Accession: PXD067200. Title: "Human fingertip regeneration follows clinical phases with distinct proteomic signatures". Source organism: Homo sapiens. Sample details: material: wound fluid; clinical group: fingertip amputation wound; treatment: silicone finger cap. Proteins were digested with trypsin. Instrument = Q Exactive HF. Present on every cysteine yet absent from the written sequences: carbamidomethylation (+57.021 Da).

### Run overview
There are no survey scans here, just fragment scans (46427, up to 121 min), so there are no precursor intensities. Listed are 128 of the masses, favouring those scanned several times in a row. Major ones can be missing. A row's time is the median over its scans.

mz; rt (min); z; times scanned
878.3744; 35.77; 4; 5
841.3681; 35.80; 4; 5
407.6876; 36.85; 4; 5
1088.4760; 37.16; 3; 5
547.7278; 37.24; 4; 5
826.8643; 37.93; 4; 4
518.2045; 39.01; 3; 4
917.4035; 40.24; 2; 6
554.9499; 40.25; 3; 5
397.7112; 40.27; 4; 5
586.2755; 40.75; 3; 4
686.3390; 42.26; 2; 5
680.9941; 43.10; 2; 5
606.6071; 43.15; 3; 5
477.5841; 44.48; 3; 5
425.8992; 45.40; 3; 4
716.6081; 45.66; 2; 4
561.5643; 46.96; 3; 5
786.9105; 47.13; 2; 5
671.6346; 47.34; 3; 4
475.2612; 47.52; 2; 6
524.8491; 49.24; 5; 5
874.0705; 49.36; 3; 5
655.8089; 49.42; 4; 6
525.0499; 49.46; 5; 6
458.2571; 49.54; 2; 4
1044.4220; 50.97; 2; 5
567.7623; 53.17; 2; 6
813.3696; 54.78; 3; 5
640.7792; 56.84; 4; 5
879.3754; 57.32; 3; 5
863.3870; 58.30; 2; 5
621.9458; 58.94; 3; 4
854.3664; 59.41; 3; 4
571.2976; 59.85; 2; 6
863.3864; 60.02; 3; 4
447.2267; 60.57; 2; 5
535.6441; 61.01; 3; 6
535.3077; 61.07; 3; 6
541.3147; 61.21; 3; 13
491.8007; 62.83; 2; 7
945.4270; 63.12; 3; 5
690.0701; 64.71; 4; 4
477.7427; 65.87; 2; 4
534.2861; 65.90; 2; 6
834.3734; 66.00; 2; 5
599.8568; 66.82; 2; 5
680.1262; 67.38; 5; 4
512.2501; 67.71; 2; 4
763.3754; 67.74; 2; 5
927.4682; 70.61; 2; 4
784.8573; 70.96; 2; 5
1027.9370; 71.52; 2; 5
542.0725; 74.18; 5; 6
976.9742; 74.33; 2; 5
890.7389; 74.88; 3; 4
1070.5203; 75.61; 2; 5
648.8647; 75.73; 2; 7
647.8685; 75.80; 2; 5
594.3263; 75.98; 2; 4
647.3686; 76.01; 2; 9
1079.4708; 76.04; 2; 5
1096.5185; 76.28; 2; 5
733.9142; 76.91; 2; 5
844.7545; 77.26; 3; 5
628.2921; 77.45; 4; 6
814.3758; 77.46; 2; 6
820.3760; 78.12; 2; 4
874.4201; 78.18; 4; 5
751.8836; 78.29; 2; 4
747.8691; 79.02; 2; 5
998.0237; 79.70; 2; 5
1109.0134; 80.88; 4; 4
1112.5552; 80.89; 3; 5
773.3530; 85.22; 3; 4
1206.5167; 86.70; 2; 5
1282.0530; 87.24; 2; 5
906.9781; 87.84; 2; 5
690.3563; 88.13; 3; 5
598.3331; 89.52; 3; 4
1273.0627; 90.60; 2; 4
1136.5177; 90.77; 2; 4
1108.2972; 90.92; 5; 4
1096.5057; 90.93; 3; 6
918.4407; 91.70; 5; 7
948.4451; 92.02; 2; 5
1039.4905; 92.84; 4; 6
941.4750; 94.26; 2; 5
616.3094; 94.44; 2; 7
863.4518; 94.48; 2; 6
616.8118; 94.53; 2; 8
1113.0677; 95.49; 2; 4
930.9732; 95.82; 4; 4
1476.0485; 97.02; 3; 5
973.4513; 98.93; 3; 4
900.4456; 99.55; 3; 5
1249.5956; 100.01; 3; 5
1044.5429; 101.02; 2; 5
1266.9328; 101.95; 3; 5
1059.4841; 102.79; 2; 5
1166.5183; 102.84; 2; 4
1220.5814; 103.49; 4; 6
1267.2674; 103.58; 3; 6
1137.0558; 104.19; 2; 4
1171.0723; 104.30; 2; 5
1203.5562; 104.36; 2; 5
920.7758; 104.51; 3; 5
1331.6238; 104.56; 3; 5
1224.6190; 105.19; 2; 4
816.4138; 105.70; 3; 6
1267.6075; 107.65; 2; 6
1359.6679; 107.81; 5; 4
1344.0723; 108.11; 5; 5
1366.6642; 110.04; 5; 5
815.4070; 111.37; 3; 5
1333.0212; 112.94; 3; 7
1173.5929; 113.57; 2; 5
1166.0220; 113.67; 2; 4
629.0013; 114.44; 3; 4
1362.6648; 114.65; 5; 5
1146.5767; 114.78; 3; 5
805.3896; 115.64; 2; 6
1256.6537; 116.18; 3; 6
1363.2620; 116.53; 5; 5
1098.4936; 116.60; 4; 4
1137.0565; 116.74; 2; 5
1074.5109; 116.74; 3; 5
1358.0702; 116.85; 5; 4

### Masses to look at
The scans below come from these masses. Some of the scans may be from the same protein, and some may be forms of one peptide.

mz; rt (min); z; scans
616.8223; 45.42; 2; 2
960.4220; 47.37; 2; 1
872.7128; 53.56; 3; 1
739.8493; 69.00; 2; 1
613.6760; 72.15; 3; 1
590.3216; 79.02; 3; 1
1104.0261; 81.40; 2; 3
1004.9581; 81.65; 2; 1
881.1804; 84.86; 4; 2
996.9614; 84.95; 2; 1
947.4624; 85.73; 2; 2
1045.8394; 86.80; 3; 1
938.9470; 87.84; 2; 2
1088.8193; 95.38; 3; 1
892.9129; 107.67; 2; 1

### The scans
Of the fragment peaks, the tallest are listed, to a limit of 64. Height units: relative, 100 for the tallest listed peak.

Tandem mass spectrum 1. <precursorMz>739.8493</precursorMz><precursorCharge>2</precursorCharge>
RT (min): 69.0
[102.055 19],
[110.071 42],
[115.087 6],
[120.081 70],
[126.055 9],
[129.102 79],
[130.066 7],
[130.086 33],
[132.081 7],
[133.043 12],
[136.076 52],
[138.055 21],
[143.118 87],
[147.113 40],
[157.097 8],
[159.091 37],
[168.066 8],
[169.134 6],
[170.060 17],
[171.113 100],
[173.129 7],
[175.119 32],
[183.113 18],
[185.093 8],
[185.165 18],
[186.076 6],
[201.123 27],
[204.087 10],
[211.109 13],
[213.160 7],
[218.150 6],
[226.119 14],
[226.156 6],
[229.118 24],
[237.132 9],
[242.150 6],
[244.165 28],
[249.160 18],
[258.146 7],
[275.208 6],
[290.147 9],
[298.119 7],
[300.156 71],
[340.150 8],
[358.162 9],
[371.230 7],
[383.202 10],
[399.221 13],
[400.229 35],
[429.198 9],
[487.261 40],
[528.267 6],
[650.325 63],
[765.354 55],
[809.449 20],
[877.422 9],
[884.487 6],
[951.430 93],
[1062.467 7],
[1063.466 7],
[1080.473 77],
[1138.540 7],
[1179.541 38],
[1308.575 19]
Candidates:
#1 AVEVEWDYSPQR: 99%
From: Ceruloplasmin (CP, P00450)
Fragment ions:
[102.055 19] imm. E,
[110.071 42] n/a,
[115.087 6] n/a,
[120.081 70] n/a,
[126.055 9] n/a,
[129.102 79] n/a,
[130.066 7] n/a,
[130.086 33] n/a,
[132.081 7] n/a,
[133.043 12] n/a,
[136.076 52] imm. Y,
[138.055 21] n/a,
[143.118 87] a2,
[147.113 40] n/a,
[157.097 8] int SP-28,
[159.091 37] imm. W,
[168.066 8] n/a,
[169.134 6] n/a,
[170.060 17] n/a,
[171.113 100] b2,
[173.129 7] n/a,
[175.119 32] y1,
[183.113 18] n/a,
[185.093 8] int SP,
[185.165 18] n/a,
[186.076 6] n/a,
[201.123 27] int VE-28,
[204.087 10] n/a,
[211.109 13] int VE-18,
[213.160 7] n/a,
[218.150 6] n/a,
[226.119 14] int PQ,
[226.156 6] n/a,
[229.118 24] int VE,
[237.132 9] n/a,
[242.150 6] n/a,
[244.165 28] n/a,
[249.160 18] n/a,
[258.146 7] n/a,
[275.208 6] n/a,
[290.147 9] n/a,
[298.119 7] n/a,
[300.156 71] b3,
[340.150 8] int EVE-18,
[358.162 9] int EVE,
[371.230 7] a4,
[383.202 10] y3-17,
[399.221 13] b4,
[400.229 35] y3,
[429.198 9] n/a,
[487.261 40] y4,
[528.267 6] b5,
[650.325 63] y5,
[765.354 55] y6,
[809.449 20] n/a,
[877.422 9] n/a,
[884.487 6] n/a,
[951.430 93] y7,
[1062.467 7] y8-18,
[1063.466 7] y8-18 M+1,
[1080.473 77] y8,
[1138.540 7] n/a,
[1179.541 38] y9,
[1308.575 19] y10

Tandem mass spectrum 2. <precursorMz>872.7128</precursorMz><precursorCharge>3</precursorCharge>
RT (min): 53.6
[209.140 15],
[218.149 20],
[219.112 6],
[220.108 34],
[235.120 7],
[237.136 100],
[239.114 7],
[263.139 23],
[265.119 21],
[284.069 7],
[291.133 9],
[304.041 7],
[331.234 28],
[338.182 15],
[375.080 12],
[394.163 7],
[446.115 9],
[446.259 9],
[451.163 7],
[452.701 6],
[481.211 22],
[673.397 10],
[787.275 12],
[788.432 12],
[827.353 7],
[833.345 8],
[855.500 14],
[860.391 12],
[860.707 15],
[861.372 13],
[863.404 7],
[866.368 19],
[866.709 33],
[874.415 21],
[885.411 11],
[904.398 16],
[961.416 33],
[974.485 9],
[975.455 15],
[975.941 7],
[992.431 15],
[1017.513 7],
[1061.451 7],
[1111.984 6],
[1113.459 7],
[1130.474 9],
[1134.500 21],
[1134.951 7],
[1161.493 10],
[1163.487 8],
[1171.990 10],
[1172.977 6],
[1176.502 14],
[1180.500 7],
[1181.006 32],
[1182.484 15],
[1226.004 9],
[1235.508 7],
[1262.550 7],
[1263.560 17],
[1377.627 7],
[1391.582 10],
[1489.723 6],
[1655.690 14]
Candidates:
#1 (+26.02)-TYCSEPEKVDKDNEDFQESNR: 25%
From: Ceruloplasmin (CP, P00450), if the peptide is right
Fragment ions:
[209.140 15] n/a,
[218.149 20] n/a,
[219.112 6] n/a,
[220.108 34] n/a,
[235.120 7] n/a,
[237.136 100] n/a,
[239.114 7] n/a,
[263.139 23] a2,
[265.119 21] n/a,
[284.069 7] n/a,
[291.133 9] b2,
[304.041 7] n/a,
[331.234 28] n/a,
[338.182 15] n/a,
[375.080 12] n/a,
[394.163 7] n/a,
[446.115 9] n/a,
[446.259 9] n/a,
[451.163 7] b3,
[452.701 6] n/a,
[481.211 22] n/a,
[673.397 10] n/a,
[787.275 12] n/a,
[788.432 12] n/a,
[827.353 7] n/a,
[833.345 8] n/a,
[855.500 14] n/a,
[860.391 12] n/a,
[860.707 15] n/a,
[861.372 13] b14^2,
[863.404 7] n/a,
[866.368 19] n/a,
[866.709 33] precursor-18^3,
[874.415 21] n/a,
[885.411 11] n/a,
[904.398 16] n/a,
[961.416 33] n/a,
[974.485 9] n/a,
[975.455 15] y16^2,
[975.941 7] n/a,
[992.431 15] b16^2,
[1017.513 7] n/a,
[1061.451 7] n/a,
[1111.984 6] b18-18^2,
[1113.459 7] n/a,
[1130.474 9] n/a,
[1134.500 21] n/a,
[1134.951 7] n/a,
[1161.493 10] n/a,
[1163.487 8] y19^2,
[1171.990 10] n/a,
[1172.977 6] n/a,
[1176.502 14] n/a,
[1180.500 7] n/a,
[1181.006 32] n/a,
[1182.484 15] n/a,
[1226.004 9] n/a,
[1235.508 7] b10,
[1262.550 7] n/a,
[1263.560 17] n/a,
[1377.627 7] n/a,
[1391.582 10] n/a,
[1489.723 6] n/a,
[1655.690 14] n/a

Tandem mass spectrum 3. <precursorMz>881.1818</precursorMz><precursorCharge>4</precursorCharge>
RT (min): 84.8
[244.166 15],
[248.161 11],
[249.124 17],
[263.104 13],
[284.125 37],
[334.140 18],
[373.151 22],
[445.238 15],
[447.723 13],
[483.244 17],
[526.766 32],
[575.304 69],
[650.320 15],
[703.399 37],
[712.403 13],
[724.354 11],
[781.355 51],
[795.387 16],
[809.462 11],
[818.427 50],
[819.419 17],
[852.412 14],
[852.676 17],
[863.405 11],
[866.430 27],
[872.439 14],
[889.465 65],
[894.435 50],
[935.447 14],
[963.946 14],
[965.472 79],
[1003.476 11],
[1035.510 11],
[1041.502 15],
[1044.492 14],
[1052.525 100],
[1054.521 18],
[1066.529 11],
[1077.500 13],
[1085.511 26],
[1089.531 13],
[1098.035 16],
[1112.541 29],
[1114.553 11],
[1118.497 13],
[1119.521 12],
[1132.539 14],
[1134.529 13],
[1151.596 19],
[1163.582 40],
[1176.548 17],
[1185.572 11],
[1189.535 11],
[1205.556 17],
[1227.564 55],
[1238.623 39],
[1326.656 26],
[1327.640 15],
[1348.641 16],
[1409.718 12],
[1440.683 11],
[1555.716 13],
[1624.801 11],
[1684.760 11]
Candidates:
#1 DTK(+42.05)TYMLAFDVNDEKNWGLSVYADKPETTK: 30%
From: Alpha-1-acid glycoprotein 1 (ORM1, P02763), if the peptide is right
Fragment ions:
[244.166 15] n/a,
[248.161 11] y2,
[249.124 17] n/a,
[263.104 13] n/a,
[284.125 37] n/a,
[334.140 18] int AFD,
[373.151 22] n/a,
[445.238 15] y8^2,
[447.723 13] n/a,
[483.244 17] n/a,
[526.766 32] y9^2,
[575.304 69] y5,
[650.320 15] n/a,
[703.399 37] y6,
[712.403 13] n/a,
[724.354 11] n/a,
[781.355 51] n/a,
[795.387 16] n/a,
[809.462 11] n/a,
[818.427 50] y7,
[819.419 17] n/a,
[852.412 14] n/a,
[852.676 17] n/a,
[863.405 11] n/a,
[866.430 27] n/a,
[872.439 14] y8-17,
[889.465 65] y8,
[894.435 50] n/a,
[935.447 14] n/a,
[963.946 14] n/a,
[965.472 79] n/a,
[1003.476 11] n/a,
[1035.510 11] y9-17,
[1041.502 15] n/a,
[1044.492 14] n/a,
[1052.525 100] y9,
[1054.521 18] n/a,
[1066.529 11] n/a,
[1077.500 13] b18-17^2,
[1085.511 26] n/a,
[1089.531 13] y19-17^2,
[1098.035 16] y19^2,
[1112.541 29] n/a,
[1114.553 11] n/a,
[1118.497 13] n/a,
[1119.521 12] n/a,
[1132.539 14] n/a,
[1134.529 13] n/a,
[1151.596 19] y10,
[1163.582 40] n/a,
[1176.548 17] n/a,
[1185.572 11] n/a,
[1189.535 11] n/a,
[1205.556 17] n/a,
[1227.564 55] n/a,
[1238.623 39] y11,
[1326.656 26] n/a,
[1327.640 15] n/a,
[1348.641 16] n/a,
[1409.718 12] n/a,
[1440.683 11] n/a,
[1555.716 13] n/a,
[1624.801 11] n/a,
[1684.760 11] n/a

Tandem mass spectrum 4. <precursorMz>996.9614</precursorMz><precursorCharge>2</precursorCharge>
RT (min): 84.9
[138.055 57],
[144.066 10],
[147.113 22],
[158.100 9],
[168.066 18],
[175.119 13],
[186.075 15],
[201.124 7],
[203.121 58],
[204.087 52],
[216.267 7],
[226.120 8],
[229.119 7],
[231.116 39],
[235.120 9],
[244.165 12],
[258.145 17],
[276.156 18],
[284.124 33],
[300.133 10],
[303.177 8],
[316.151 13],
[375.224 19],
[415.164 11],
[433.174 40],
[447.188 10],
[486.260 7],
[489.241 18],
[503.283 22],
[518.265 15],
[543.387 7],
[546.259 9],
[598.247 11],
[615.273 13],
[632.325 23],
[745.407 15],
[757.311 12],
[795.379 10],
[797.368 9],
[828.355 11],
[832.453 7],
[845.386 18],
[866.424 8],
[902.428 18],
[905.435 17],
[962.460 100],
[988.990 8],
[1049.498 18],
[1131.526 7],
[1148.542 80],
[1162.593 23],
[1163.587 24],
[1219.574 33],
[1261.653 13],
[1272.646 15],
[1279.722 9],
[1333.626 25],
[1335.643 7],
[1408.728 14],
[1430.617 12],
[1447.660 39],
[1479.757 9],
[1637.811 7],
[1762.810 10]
Candidates:
#1 MVSDINNAWGCLEQVEK: 99%
From: Alpha-actinin-1 (ACTN1, P12814)
Fragment ions:
[138.055 57] n/a,
[144.066 10] n/a,
[147.113 22] y1,
[158.100 9] n/a,
[168.066 18] n/a,
[175.119 13] n/a,
[186.075 15] n/a,
[201.124 7] int DI-28,
[203.121 58] a2,
[204.087 52] n/a,
[216.267 7] n/a,
[226.120 8] n/a,
[229.119 7] int DI,
[231.116 39] b2,
[235.120 9] n/a,
[244.165 12] n/a,
[258.145 17] y2-18,
[276.156 18] y2,
[284.124 33] n/a,
[300.133 10] int NNA,
[303.177 8] n/a,
[316.151 13] int SDI,
[375.224 19] y3,
[415.164 11] b4-18,
[433.174 40] b4,
[447.188 10] n/a,
[486.260 7] y4-17,
[489.241 18] n/a,
[503.283 22] y4,
[518.265 15] a5,
[543.387 7] n/a,
[546.259 9] b5,
[598.247 11] n/a,
[615.273 13] n/a,
[632.325 23] y5,
[745.407 15] y6,
[757.311 12] b7-17,
[795.379 10] n/a,
[797.368 9] n/a,
[828.355 11] b8-17,
[832.453 7] n/a,
[845.386 18] b8,
[866.424 8] n/a,
[902.428 18] n/a,
[905.435 17] y7,
[962.460 100] y8,
[988.990 8] n/a,
[1049.498 18] n/a,
[1131.526 7] y9-17,
[1148.542 80] y9,
[1162.593 23] n/a,
[1163.587 24] n/a,
[1219.574 33] y10,
[1261.653 13] n/a,
[1272.646 15] n/a,
[1279.722 9] n/a,
[1333.626 25] y11,
[1335.643 7] n/a,
[1408.728 14] n/a,
[1430.617 12] n/a,
[1447.660 39] y12,
[1479.757 9] n/a,
[1637.811 7] n/a,
[1762.810 10] y15

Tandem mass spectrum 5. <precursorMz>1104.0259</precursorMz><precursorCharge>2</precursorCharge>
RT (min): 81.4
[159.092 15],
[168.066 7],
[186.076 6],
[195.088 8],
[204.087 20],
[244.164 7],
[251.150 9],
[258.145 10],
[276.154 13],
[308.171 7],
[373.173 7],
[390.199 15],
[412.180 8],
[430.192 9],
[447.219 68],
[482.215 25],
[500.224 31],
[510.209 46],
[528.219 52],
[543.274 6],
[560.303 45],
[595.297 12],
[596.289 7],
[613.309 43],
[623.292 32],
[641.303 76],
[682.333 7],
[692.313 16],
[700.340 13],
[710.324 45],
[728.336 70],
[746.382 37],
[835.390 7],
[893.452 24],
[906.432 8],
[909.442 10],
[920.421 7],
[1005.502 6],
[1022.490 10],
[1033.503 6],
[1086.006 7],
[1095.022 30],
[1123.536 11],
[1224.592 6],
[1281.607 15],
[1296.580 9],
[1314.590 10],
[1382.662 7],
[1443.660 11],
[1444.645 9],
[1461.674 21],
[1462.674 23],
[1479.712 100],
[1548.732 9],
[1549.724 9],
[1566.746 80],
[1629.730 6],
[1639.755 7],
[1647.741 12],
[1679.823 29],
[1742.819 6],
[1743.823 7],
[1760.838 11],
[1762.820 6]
Candidates:
#1 EGFGHLSPTGTTEFWLGNEK: 99%
From: Fibrinogen gamma chain (FGG, P02679)
Fragment ions:
[159.092 15] imm. W,
[168.066 7] n/a,
[186.076 6] n/a,
[195.088 8] int GH,
[204.087 20] n/a,
[244.164 7] n/a,
[251.150 9] int HL,
[258.145 10] y2-18,
[276.154 13] y2,
[308.171 7] int GHL,
[373.173 7] y3-17,
[390.199 15] y3,
[412.180 8] n/a,
[430.192 9] y4-17,
[447.219 68] y4,
[482.215 25] n/a,
[500.224 31] a5,
[510.209 46] b5-18,
[528.219 52] b5,
[543.274 6] y5-17,
[560.303 45] y5,
[595.297 12] n/a,
[596.289 7] n/a,
[613.309 43] a6,
[623.292 32] b6-18,
[641.303 76] b6,
[682.333 7] n/a,
[692.313 16] n/a,
[700.340 13] a7,
[710.324 45] b7-18,
[728.336 70] b7,
[746.382 37] y6,
[835.390 7] n/a,
[893.452 24] y7,
[906.432 8] n/a,
[909.442 10] n/a,
[920.421 7] n/a,
[1005.502 6] n/a,
[1022.490 10] y8,
[1033.503 6] n/a,
[1086.006 7] n/a,
[1095.022 30] precursor-18^2,
[1123.536 11] y9,
[1224.592 6] y10,
[1281.607 15] y11,
[1296.580 9] b13-18,
[1314.590 10] b13,
[1382.662 7] y12,
[1443.660 11] b14-18,
[1444.645 9] n/a,
[1461.674 21] b14,
[1462.674 23] y13-17,
[1479.712 100] y13,
[1548.732 9] y14-18,
[1549.724 9] y14-17,
[1566.746 80] y14,
[1629.730 6] b15-18,
[1639.755 7] n/a,
[1647.741 12] b15,
[1679.823 29] y15,
[1742.819 6] b16-18,
[1743.823 7] b16-18 M+1,
[1760.838 11] b16,
[1762.820 6] n/a

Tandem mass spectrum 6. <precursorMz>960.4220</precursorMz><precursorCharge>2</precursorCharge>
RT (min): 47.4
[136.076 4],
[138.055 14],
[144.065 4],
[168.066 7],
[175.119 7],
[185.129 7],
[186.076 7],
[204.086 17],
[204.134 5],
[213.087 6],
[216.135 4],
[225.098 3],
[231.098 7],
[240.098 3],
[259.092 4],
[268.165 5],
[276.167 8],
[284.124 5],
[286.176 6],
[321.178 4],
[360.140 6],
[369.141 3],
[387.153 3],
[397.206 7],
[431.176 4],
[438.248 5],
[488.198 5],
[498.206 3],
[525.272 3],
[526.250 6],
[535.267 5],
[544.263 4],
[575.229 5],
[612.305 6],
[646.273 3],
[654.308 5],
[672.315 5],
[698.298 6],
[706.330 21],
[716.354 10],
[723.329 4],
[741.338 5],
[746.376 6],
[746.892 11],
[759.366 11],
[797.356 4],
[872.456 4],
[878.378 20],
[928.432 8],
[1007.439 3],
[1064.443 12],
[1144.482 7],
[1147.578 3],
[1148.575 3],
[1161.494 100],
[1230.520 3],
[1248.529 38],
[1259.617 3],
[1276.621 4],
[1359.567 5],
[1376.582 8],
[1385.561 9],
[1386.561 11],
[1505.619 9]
Candidates:
#1 LATEEQSPGEGDGNCVTR: 99%
From: Ceruloplasmin (CP, P00450)
Fragment ions:
[136.076 4] n/a,
[138.055 14] n/a,
[144.065 4] n/a,
[168.066 7] n/a,
[175.119 7] y1,
[185.129 7] b2,
[186.076 7] n/a,
[204.086 17] n/a,
[204.134 5] n/a,
[213.087 6] int TE-18,
[216.135 4] n/a,
[225.098 3] n/a,
[231.098 7] int TE,
[240.098 3] n/a,
[259.092 4] int EE,
[268.165 5] b3-18,
[276.167 8] y2,
[284.124 5] int PGE,
[286.176 6] b3,
[321.178 4] n/a,
[360.140 6] int TEE,
[369.141 3] int EEQ-18,
[387.153 3] int EEQ,
[397.206 7] b4-18,
[431.176 4] int ATEE,
[438.248 5] n/a,
[488.198 5] int TEEQ,
[498.206 3] n/a,
[525.272 3] n/a,
[526.250 6] b5-18,
[535.267 5] y4,
[544.263 4] b5,
[575.229 5] n/a,
[612.305 6] n/a,
[646.273 3] n/a,
[654.308 5] b6-18,
[672.315 5] b6,
[698.298 6] n/a,
[706.330 21] y6,
[716.354 10] n/a,
[723.329 4] n/a,
[741.338 5] b7-18,
[746.376 6] n/a,
[746.892 11] n/a,
[759.366 11] n/a,
[797.356 4] n/a,
[872.456 4] n/a,
[878.378 20] y8,
[928.432 8] n/a,
[1007.439 3] n/a,
[1064.443 12] y10,
[1144.482 7] y11-17,
[1147.578 3] n/a,
[1148.575 3] n/a,
[1161.494 100] y11,
[1230.520 3] y12-18,
[1248.529 38] y12,
[1259.617 3] n/a,
[1276.621 4] n/a,
[1359.567 5] y13-17,
[1376.582 8] y13,
[1385.561 9] n/a,
[1386.561 11] n/a,
[1505.619 9] y14

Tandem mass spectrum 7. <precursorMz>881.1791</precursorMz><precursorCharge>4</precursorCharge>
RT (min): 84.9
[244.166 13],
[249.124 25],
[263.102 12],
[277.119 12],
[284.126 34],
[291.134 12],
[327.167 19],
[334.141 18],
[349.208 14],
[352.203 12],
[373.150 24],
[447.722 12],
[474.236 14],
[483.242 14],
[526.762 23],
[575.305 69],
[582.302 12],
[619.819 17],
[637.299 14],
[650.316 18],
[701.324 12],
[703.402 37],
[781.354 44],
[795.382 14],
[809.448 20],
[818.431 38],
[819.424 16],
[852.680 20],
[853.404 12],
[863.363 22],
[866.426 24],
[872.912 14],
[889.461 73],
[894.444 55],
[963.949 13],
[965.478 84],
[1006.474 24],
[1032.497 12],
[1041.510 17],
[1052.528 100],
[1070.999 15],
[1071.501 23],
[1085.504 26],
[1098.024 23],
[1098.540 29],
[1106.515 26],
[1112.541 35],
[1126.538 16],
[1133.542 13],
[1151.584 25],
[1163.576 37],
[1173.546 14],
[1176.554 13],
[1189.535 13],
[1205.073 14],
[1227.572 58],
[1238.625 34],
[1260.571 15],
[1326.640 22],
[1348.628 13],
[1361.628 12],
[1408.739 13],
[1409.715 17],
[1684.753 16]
Candidates: no reliable match

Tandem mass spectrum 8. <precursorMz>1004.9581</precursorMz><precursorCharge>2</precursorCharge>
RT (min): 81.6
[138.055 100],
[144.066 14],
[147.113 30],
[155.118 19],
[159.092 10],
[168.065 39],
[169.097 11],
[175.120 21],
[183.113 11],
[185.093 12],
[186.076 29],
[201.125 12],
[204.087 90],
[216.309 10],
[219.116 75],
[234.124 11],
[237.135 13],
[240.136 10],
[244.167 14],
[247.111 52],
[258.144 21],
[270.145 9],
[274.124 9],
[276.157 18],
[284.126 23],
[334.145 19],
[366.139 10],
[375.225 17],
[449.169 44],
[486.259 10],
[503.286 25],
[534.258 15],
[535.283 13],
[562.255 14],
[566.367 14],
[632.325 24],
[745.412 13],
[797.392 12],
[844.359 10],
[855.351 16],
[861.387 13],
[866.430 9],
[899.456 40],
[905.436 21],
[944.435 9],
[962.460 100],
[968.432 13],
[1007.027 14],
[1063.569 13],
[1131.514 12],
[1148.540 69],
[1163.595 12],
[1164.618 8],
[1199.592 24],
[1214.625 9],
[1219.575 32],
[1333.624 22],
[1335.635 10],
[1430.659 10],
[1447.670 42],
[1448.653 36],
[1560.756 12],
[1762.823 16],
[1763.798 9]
Compared with scan 4, the neutral mass is about 15.99 Da heavier. The peaks in common include that scan's y6, y7, y8, y9, y10, y11, y12 and y15. Moved by the same mass: that scan's b2 to 247.111, b4 to 449.169, b5 to 562.255, b8 to 861.387.
Candidates:
#1 M(+15.99)VSDINNAWGCLEQVEK: 99%
From: Alpha-actinin-1 (ACTN1, P12814)
Fragment ions:
[138.055 100] n/a,
[144.066 14] n/a,
[147.113 30] y1,
[155.118 19] n/a,
[159.092 10] imm. W,
[168.065 39] n/a,
[169.097 11] n/a,
[175.120 21] n/a,
[183.113 11] b2-64,
[185.093 12] n/a,
[186.076 29] n/a,
[201.125 12] n/a,
[204.087 90] n/a,
[216.309 10] n/a,
[219.116 75] a2,
[234.124 11] n/a,
[237.135 13] n/a,
[240.136 10] n/a,
[244.167 14] n/a,
[247.111 52] b2,
[258.144 21] y2-18,
[270.145 9] b3-64,
[274.124 9] int CL,
[276.157 18] y2,
[284.126 23] n/a,
[334.145 19] b3,
[366.139 10] n/a,
[375.225 17] y3,
[449.169 44] b4,
[486.259 10] y4-17,
[503.286 25] y4,
[534.258 15] a5,
[535.283 13] n/a,
[562.255 14] b5,
[566.367 14] n/a,
[632.325 24] y5,
[745.412 13] y6,
[797.392 12] n/a,
[844.359 10] b8-17,
[855.351 16] n/a,
[861.387 13] b8,
[866.430 9] n/a,
[899.456 40] n/a,
[905.436 21] y7,
[944.435 9] y8-18,
[962.460 100] y8,
[968.432 13] n/a,
[1007.027 14] n/a,
[1063.569 13] n/a,
[1131.514 12] y9-17,
[1148.540 69] y9,
[1163.595 12] n/a,
[1164.618 8] n/a,
[1199.592 24] n/a,
[1214.625 9] n/a,
[1219.575 32] y10,
[1333.624 22] y11,
[1335.635 10] n/a,
[1430.659 10] y12-17,
[1447.670 42] y12,
[1448.653 36] n/a,
[1560.756 12] y13,
[1762.823 16] y15,
[1763.798 9] n/a

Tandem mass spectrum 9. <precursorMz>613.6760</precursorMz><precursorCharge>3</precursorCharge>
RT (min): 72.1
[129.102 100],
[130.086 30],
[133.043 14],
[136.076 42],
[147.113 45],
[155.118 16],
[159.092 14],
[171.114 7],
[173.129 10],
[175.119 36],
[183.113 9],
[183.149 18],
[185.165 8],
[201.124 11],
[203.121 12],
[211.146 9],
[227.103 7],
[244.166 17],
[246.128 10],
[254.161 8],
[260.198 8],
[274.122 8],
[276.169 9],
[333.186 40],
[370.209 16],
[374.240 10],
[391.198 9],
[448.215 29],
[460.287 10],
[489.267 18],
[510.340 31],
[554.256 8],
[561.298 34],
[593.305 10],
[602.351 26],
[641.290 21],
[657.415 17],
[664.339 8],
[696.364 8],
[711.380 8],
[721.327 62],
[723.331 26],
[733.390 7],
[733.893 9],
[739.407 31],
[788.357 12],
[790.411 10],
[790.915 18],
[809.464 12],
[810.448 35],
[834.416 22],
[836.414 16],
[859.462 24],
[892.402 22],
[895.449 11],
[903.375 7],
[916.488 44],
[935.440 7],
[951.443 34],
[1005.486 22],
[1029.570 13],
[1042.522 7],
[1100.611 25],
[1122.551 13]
Candidates: not identified

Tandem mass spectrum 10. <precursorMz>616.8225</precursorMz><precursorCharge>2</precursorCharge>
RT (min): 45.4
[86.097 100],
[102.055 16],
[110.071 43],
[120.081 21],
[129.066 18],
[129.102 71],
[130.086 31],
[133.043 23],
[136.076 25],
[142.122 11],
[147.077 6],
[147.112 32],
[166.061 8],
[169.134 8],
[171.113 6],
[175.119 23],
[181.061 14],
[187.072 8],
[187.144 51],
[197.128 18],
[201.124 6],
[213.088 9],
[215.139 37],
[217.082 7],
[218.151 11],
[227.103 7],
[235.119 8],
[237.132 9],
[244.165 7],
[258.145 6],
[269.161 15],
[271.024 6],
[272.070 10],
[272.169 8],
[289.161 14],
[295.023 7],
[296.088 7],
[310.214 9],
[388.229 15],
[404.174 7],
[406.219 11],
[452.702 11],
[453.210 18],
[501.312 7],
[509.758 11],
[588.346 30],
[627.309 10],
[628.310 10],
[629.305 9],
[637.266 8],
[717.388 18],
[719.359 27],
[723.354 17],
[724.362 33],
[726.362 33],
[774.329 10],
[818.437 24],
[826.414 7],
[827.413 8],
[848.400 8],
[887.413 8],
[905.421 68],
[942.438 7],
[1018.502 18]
Candidates:
#1 LTIGEGQQHHL: 99%
From: Fibrinogen gamma chain (FGG, P02679)
Fragment ions:
[86.097 100] imm. L/I,
[102.055 16] imm. E,
[110.071 43] imm. H,
[120.081 21] n/a,
[129.066 18] n/a,
[129.102 71] n/a,
[130.086 31] n/a,
[133.043 23] n/a,
[136.076 25] n/a,
[142.122 11] n/a,
[147.077 6] n/a,
[147.112 32] n/a,
[166.061 8] n/a,
[169.134 8] n/a,
[171.113 6] n/a,
[175.119 23] n/a,
[181.061 14] n/a,
[187.072 8] n/a,
[187.144 51] a2,
[197.128 18] b2-18,
[201.124 6] n/a,
[213.088 9] n/a,
[215.139 37] b2,
[217.082 7] n/a,
[218.151 11] n/a,
[227.103 7] n/a,
[235.119 8] n/a,
[237.132 9] n/a,
[244.165 7] n/a,
[258.145 6] n/a,
[269.161 15] y2,
[271.024 6] n/a,
[272.070 10] n/a,
[272.169 8] n/a,
[289.161 14] n/a,
[295.023 7] n/a,
[296.088 7] n/a,
[310.214 9] b3-18,
[388.229 15] n/a,
[404.174 7] n/a,
[406.219 11] y3,
[452.702 11] n/a,
[453.210 18] y8^2,
[501.312 7] n/a,
[509.758 11] y9^2,
[588.346 30] n/a,
[627.309 10] n/a,
[628.310 10] n/a,
[629.305 9] n/a,
[637.266 8] n/a,
[717.388 18] n/a,
[719.359 27] y6,
[723.354 17] n/a,
[724.362 33] n/a,
[726.362 33] n/a,
[774.329 10] n/a,
[818.437 24] n/a,
[826.414 7] n/a,
[827.413 8] b8,
[848.400 8] y7,
[887.413 8] y8-18,
[905.421 68] y8,
[942.438 7] n/a,
[1018.502 18] y9

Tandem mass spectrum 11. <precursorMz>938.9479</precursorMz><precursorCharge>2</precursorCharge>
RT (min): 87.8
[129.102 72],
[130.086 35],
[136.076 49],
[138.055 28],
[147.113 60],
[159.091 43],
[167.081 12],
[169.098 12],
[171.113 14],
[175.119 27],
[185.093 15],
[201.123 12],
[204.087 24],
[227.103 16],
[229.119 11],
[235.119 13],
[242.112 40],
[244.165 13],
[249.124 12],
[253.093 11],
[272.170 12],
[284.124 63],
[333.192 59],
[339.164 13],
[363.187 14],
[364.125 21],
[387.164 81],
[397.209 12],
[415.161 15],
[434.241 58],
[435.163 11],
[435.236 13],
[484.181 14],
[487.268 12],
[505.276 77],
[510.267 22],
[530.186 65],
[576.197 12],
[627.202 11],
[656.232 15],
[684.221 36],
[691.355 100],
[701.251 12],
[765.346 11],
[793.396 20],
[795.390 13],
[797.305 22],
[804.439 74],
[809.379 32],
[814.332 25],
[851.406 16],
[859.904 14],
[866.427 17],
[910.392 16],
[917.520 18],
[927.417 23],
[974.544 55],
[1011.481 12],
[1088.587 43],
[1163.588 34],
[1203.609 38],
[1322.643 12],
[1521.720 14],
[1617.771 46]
Candidates:
#1 ASTPN(-17.03)GYDNGIIWATWK: 70%
From: Fibrinogen gamma chain (FGG, P02679), if the peptide is right
Fragment ions:
[129.102 72] y1-18,
[130.086 35] y1-17,
[136.076 49] imm. Y,
[138.055 28] n/a,
[147.113 60] y1,
[159.091 43] imm. W,
[167.081 12] n/a,
[169.098 12] n/a,
[171.113 14] int GI,
[175.119 27] n/a,
[185.093 15] n/a,
[201.123 12] n/a,
[204.087 24] n/a,
[227.103 16] n/a,
[229.119 11] n/a,
[235.119 13] n/a,
[242.112 40] b3-18,
[244.165 13] n/a,
[249.124 12] n/a,
[253.093 11] n/a,
[272.170 12] n/a,
[284.124 63] n/a,
[333.192 59] y2,
[339.164 13] b4-18,
[363.187 14] n/a,
[364.125 21] n/a,
[387.164 81] n/a,
[397.209 12] n/a,
[415.161 15] int PN(-17.03)GY,
[434.241 58] y3,
[435.163 11] n/a,
[435.236 13] n/a,
[484.181 14] n/a,
[487.268 12] y4-18,
[505.276 77] y4,
[510.267 22] n/a,
[530.186 65] int PN(-17.03)GYD,
[576.197 12] n/a,
[627.202 11] n/a,
[656.232 15] n/a,
[684.221 36] n/a,
[691.355 100] y5,
[701.251 12] n/a,
[765.346 11] n/a,
[793.396 20] n/a,
[795.390 13] n/a,
[797.305 22] n/a,
[804.439 74] y6,
[809.379 32] y14^2,
[814.332 25] n/a,
[851.406 16] n/a,
[859.904 14] y15^2,
[866.427 17] n/a,
[910.392 16] n/a,
[917.520 18] y7,
[927.417 23] n/a,
[974.544 55] y8,
[1011.481 12] n/a,
[1088.587 43] y9,
[1163.588 34] n/a,
[1203.609 38] y10,
[1322.643 12] n/a,
[1521.720 14] n/a,
[1617.771 46] y14

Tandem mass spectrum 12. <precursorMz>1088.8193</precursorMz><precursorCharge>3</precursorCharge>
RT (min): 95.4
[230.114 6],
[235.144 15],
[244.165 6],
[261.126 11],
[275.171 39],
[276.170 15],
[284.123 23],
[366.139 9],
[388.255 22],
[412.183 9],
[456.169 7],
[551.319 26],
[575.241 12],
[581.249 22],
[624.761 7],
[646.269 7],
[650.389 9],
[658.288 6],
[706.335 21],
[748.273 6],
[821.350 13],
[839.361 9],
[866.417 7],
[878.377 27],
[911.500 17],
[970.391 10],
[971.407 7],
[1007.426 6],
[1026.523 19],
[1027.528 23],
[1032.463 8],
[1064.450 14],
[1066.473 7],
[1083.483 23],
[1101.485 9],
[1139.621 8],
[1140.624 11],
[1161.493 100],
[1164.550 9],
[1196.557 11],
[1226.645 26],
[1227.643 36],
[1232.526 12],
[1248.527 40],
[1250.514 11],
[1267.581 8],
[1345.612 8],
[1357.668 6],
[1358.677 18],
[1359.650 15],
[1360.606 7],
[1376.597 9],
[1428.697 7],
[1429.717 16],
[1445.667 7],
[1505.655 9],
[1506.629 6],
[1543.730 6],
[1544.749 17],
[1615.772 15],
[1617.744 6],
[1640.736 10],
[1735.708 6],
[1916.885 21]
Against scan 6, the neutral mass is about 1344.61 Da heavier. Shared peaks include that scan's y2, y6, y8, y10, y11, y12 and y13.
Candidates:
#1 VYPGEQYTYMLLATEEQSPGEGDGNCVTR: 99%
From: Ceruloplasmin (CP, P00450)
Fragment ions:
[230.114 6] n/a,
[235.144 15] a2,
[244.165 6] n/a,
[261.126 11] n/a,
[275.171 39] n/a,
[276.170 15] y2,
[284.123 23] int PGE,
[366.139 9] n/a,
[388.255 22] n/a,
[412.183 9] int PGEQ,
[456.169 7] int PGEGD,
[551.319 26] n/a,
[575.241 12] int PGEQY,
[581.249 22] y11^2,
[624.761 7] y12^2,
[646.269 7] n/a,
[650.389 9] n/a,
[658.288 6] n/a,
[706.335 21] y6,
[748.273 6] n/a,
[821.350 13] y7,
[839.361 9] n/a,
[866.417 7] n/a,
[878.377 27] y8,
[911.500 17] n/a,
[970.391 10] n/a,
[971.407 7] n/a,
[1007.426 6] y9,
[1026.523 19] n/a,
[1027.528 23] n/a,
[1032.463 8] n/a,
[1064.450 14] y10,
[1066.473 7] n/a,
[1083.483 23] b9-18,
[1101.485 9] b9,
[1139.621 8] n/a,
[1140.624 11] n/a,
[1161.493 100] y11,
[1164.550 9] n/a,
[1196.557 11] n/a,
[1226.645 26] n/a,
[1227.643 36] n/a,
[1232.526 12] b10,
[1248.527 40] y12,
[1250.514 11] n/a,
[1267.581 8] n/a,
[1345.612 8] b11,
[1357.668 6] n/a,
[1358.677 18] n/a,
[1359.650 15] n/a,
[1360.606 7] n/a,
[1376.597 9] y13,
[1428.697 7] n/a,
[1429.717 16] n/a,
[1445.667 7] n/a,
[1505.655 9] y14,
[1506.629 6] n/a,
[1543.730 6] n/a,
[1544.749 17] n/a,
[1615.772 15] n/a,
[1617.744 6] n/a,
[1640.736 10] n/a,
[1735.708 6] y16,
[1916.885 21] n/a

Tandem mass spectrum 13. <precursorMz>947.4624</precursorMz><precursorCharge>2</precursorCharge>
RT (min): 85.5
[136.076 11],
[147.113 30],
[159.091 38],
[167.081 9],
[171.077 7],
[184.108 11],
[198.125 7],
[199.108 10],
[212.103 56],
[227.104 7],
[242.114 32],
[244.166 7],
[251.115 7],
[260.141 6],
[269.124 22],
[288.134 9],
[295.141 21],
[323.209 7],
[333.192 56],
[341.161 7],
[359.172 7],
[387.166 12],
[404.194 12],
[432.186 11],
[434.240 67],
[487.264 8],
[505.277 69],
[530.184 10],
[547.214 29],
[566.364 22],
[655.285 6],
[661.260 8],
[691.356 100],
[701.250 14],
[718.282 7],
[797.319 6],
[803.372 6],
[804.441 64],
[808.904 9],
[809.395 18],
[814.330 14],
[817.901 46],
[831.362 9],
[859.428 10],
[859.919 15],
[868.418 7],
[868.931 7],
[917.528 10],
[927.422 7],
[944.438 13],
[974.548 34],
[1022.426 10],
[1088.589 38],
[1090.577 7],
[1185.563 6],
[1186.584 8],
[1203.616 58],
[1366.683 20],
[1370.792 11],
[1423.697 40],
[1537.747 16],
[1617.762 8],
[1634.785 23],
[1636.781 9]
Candidates:
#1 ASTPNGYDNGIIWATWK: 99%
From: Fibrinogen gamma chain (FGG, P02679)
Fragment ions:
[136.076 11] imm. Y,
[147.113 30] y1,
[159.091 38] imm. W,
[167.081 9] n/a,
[171.077 7] n/a,
[184.108 11] int PN-28,
[198.125 7] n/a,
[199.108 10] int TP,
[212.103 56] int PN,
[227.104 7] n/a,
[242.114 32] b3-18,
[244.166 7] n/a,
[251.115 7] n/a,
[260.141 6] int TW-28,
[269.124 22] int PNG,
[288.134 9] int TW,
[295.141 21] n/a,
[323.209 7] n/a,
[333.192 56] y2,
[341.161 7] int WAT-18,
[359.172 7] int WAT,
[387.166 12] n/a,
[404.194 12] n/a,
[432.186 11] int PNGY,
[434.240 67] y3,
[487.264 8] y4-18,
[505.277 69] y4,
[530.184 10] n/a,
[547.214 29] int PNGYD,
[566.364 22] n/a,
[655.285 6] n/a,
[661.260 8] int PNGYDN,
[691.356 100] y5,
[701.250 14] n/a,
[718.282 7] n/a,
[797.319 6] n/a,
[803.372 6] n/a,
[804.441 64] y6,
[808.904 9] y14-18^2,
[809.395 18] y14-17^2,
[814.330 14] n/a,
[817.901 46] y14^2,
[831.362 9] n/a,
[859.428 10] y15-18^2,
[859.919 15] y15-17^2,
[868.418 7] y15^2,
[868.931 7] n/a,
[917.528 10] y7,
[927.422 7] n/a,
[944.438 13] n/a,
[974.548 34] y8,
[1022.426 10] n/a,
[1088.589 38] y9,
[1090.577 7] n/a,
[1185.563 6] b12-18,
[1186.584 8] y10-17,
[1203.616 58] y10,
[1366.683 20] y11,
[1370.792 11] n/a,
[1423.697 40] y12,
[1537.747 16] y13,
[1617.762 8] y14-17,
[1634.785 23] y14,
[1636.781 9] n/a

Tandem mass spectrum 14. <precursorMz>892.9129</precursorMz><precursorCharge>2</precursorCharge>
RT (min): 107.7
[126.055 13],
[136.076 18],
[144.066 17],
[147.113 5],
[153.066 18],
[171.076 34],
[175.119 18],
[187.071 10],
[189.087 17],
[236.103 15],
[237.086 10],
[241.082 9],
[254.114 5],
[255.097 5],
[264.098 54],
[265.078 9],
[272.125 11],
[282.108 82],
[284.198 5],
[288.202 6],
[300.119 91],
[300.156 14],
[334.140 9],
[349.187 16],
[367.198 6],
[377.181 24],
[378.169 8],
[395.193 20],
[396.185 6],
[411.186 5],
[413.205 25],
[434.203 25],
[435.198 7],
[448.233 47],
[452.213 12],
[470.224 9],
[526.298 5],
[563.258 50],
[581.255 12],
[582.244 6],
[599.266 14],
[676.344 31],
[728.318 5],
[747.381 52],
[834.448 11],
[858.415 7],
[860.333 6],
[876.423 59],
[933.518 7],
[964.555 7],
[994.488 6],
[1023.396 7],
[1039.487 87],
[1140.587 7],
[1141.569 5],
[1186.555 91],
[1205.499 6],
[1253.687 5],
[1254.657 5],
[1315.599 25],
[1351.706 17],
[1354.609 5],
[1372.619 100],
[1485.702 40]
Candidates:
#1 (+42.01)-EQLGEFYEALDCLR: 60%
From: Alpha-1-acid glycoprotein 1 (ORM1, P02763), if the peptide is right
Fragment ions:
[126.055 13] n/a,
[136.076 18] imm. Y,
[144.066 17] a1,
[147.113 5] n/a,
[153.066 18] n/a,
[171.076 34] n/a,
[175.119 18] y1,
[187.071 10] int GE,
[189.087 17] n/a,
[236.103 15] n/a,
[237.086 10] n/a,
[241.082 9] n/a,
[254.114 5] n/a,
[255.097 5] n/a,
[264.098 54] n/a,
[265.078 9] n/a,
[272.125 11] a2,
[282.108 82] b2-18,
[284.198 5] n/a,
[288.202 6] y2,
[300.119 91] b2,
[300.156 14] int LGE,
[334.140 9] int GEF,
[349.187 16] n/a,
[367.198 6] n/a,
[377.181 24] n/a,
[378.169 8] n/a,
[395.193 20] b3-18,
[396.185 6] n/a,
[411.186 5] n/a,
[413.205 25] b3,
[434.203 25] n/a,
[435.198 7] n/a,
[448.233 47] y3,
[452.213 12] b4-18,
[470.224 9] b4,
[526.298 5] n/a,
[563.258 50] y4,
[581.255 12] b5-18,
[582.244 6] b5-17,
[599.266 14] b5,
[676.344 31] y5,
[728.318 5] b6-18,
[747.381 52] y6,
[834.448 11] n/a,
[858.415 7] y7-18,
[860.333 6] n/a,
[876.423 59] y7,
[933.518 7] n/a,
[964.555 7] n/a,
[994.488 6] n/a,
[1023.396 7] n/a,
[1039.487 87] y8,
[1140.587 7] n/a,
[1141.569 5] n/a,
[1186.555 91] y9,
[1205.499 6] n/a,
[1253.687 5] n/a,
[1254.657 5] n/a,
[1315.599 25] y10,
[1351.706 17] n/a,
[1354.609 5] y11-18,
[1372.619 100] y11,
[1485.702 40] y12

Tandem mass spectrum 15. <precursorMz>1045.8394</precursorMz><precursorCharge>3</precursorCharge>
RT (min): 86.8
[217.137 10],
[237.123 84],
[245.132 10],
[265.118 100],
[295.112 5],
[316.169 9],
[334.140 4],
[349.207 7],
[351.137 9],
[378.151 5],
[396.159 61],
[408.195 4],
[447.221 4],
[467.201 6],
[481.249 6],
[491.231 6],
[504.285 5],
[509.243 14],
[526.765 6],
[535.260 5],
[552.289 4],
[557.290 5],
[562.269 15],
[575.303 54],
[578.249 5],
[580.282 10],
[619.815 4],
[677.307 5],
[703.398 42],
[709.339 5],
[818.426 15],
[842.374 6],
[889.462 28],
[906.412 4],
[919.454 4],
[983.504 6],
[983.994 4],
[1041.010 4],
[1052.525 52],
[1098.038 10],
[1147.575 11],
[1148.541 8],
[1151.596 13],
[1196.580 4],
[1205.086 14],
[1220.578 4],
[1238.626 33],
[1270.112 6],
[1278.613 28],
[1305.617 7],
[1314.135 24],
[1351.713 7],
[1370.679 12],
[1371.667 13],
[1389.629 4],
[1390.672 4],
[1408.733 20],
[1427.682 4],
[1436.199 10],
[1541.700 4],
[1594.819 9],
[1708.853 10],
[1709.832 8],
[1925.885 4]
Candidates:
#1 TYMLAFDVNDEKNWGLSVYADKPETTK: 99%
From: Alpha-1-acid glycoprotein 1 (ORM1, P02763)
Fragment ions:
[217.137 10] int ML-28,
[237.123 84] a2,
[245.132 10] int ML,
[265.118 100] b2,
[295.112 5] int YM,
[316.169 9] int MLA,
[334.140 4] int AFD,
[349.207 7] y3,
[351.137 9] n/a,
[378.151 5] b3-18,
[396.159 61] b3,
[408.195 4] int YML,
[447.221 4] int LAFD,
[467.201 6] n/a,
[481.249 6] a4,
[491.231 6] b4-18,
[504.285 5] n/a,
[509.243 14] b4,
[526.765 6] y9^2,
[535.260 5] n/a,
[552.289 4] a5,
[557.290 5] y5-18,
[562.269 15] b5-18,
[575.303 54] y5,
[578.249 5] n/a,
[580.282 10] b5,
[619.815 4] y11^2,
[677.307 5] n/a,
[703.398 42] y6,
[709.339 5] b6-18,
[818.426 15] y7,
[842.374 6] b7,
[889.462 28] y8,
[906.412 4] n/a,
[919.454 4] n/a,
[983.504 6] y17^2,
[983.994 4] n/a,
[1041.010 4] y18^2,
[1052.525 52] y9,
[1098.038 10] y19^2,
[1147.575 11] y20^2,
[1148.541 8] n/a,
[1151.596 13] y10,
[1196.580 4] y21-17^2,
[1205.086 14] y21^2,
[1220.578 4] n/a,
[1238.626 33] y11,
[1270.112 6] y22-17^2,
[1278.613 28] y22^2,
[1305.617 7] y23-17^2,
[1314.135 24] y23^2,
[1351.713 7] y12,
[1370.679 12] y24^2,
[1371.667 13] n/a,
[1389.629 4] n/a,
[1390.672 4] n/a,
[1408.733 20] y13,
[1427.682 4] y25-17^2,
[1436.199 10] y25^2,
[1541.700 4] b13,
[1594.819 9] y14,
[1708.853 10] y15,
[1709.832 8] n/a,
[1925.885 4] n/a

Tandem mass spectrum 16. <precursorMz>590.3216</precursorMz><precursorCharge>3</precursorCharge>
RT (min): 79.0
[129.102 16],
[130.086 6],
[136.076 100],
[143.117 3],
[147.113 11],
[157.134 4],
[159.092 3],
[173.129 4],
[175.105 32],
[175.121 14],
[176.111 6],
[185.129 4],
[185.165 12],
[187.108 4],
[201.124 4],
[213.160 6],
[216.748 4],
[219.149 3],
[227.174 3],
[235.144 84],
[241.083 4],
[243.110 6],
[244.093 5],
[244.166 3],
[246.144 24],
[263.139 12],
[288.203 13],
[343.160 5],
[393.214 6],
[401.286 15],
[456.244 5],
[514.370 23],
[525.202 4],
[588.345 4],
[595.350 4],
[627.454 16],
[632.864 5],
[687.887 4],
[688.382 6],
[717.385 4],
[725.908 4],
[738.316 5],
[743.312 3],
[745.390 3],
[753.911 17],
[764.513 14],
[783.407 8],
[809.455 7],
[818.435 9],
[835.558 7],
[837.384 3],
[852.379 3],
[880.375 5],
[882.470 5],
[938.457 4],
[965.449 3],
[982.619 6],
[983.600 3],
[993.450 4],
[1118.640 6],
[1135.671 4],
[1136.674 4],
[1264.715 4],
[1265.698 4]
Candidates:
#1 YVGGQEH(+15.99)FAHLLILR: 90%
From: Alpha-1-acid glycoprotein 1 (ORM1, P02763)
Fragment ions:
[129.102 16] n/a,
[130.086 6] n/a,
[136.076 100] imm. Y,
[143.117 3] n/a,
[147.113 11] n/a,
[157.134 4] n/a,
[159.092 3] n/a,
[173.129 4] n/a,
[175.105 32] n/a,
[175.121 14] y1,
[176.111 6] n/a,
[185.129 4] n/a,
[185.165 12] n/a,
[187.108 4] n/a,
[201.124 4] n/a,
[213.160 6] n/a,
[216.748 4] n/a,
[219.149 3] n/a,
[227.174 3] int LL,
[235.144 84] a2,
[241.083 4] n/a,
[243.110 6] int GGQ,
[244.093 5] n/a,
[244.166 3] n/a,
[246.144 24] n/a,
[263.139 12] b2,
[288.203 13] y2,
[343.160 5] n/a,
[393.214 6] n/a,
[401.286 15] y3,
[456.244 5] n/a,
[514.370 23] y4,
[525.202 4] n/a,
[588.345 4] n/a,
[595.350 4] n/a,
[627.454 16] y5,
[632.864 5] y10^2,
[687.887 4] y11-18^2,
[688.382 6] y11-17^2,
[717.385 4] n/a,
[725.908 4] n/a,
[738.316 5] n/a,
[743.312 3] n/a,
[745.390 3] n/a,
[753.911 17] y13^2,
[764.513 14] y6,
[783.407 8] n/a,
[809.455 7] n/a,
[818.435 9] n/a,
[835.558 7] y7,
[837.384 3] n/a,
[852.379 3] n/a,
[880.375 5] n/a,
[882.470 5] n/a,
[938.457 4] n/a,
[965.449 3] n/a,
[982.619 6] y8,
[983.600 3] n/a,
[993.450 4] n/a,
[1118.640 6] y9-17,
[1135.671 4] y9,
[1136.674 4] y9 M+1,
[1264.715 4] y10,
[1265.698 4] n/a

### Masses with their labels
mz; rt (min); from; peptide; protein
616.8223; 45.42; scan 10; LTIGEGQQHHL; FGG
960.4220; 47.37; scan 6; LATEEQSPGEGDGNCVTR; CP
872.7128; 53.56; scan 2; (+26.02)-TYCSEPEKVDKDNEDFQESNR (only a guess); CP, if the peptide is right
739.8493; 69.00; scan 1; AVEVEWDYSPQR; CP
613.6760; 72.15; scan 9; unlabelled; -
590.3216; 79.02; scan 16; YVGGQEH(+15.99)FAHLLILR; ORM1
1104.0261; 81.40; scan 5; EGFGHLSPTGTTEFWLGNEK; FGG
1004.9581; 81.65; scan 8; M(+15.99)VSDINNAWGCLEQVEK; ACTN1
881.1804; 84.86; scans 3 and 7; DTK(+42.05)TYMLAFDVNDEKNWGLSVYADKPETTK (only a guess); ORM1, if the peptide is right
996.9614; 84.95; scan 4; MVSDINNAWGCLEQVEK; ACTN1
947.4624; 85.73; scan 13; ASTPNGYDNGIIWATWK; FGG
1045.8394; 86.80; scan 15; TYMLAFDVNDEKNWGLSVYADKPETTK; ORM1
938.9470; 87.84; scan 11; ASTPN(-17.03)GYDNGIIWATWK (uncertain); FGG, if the peptide is right
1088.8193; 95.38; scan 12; VYPGEQYTYMLLATEEQSPGEGDGNCVTR; CP
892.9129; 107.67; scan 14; (+42.01)-EQLGEFYEALDCLR (uncertain); ORM1, if the peptide is right

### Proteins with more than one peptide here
- Scans 1, 6 and 12: 3 peptides of Ceruloplasmin (CP, P00450). These scans cover residues 149-177 and 738-749 of its 1065 residues. Scan 2 may belong here too.
- Scans 5, 10 and 13: 3 peptides of Fibrinogen gamma chain (FGG, P02679). These scans cover residues 239-258, 383-399 and 418-428 of its 453 residues. Scan 11 may belong here too.
- Scans 15 and 16: 2 peptides of Alpha-1-acid glycoprotein 1 (ORM1, P02763). These scans cover residues 109-123 and 127-153 of its 201 residues. Scans 3 and 14 may belong here too.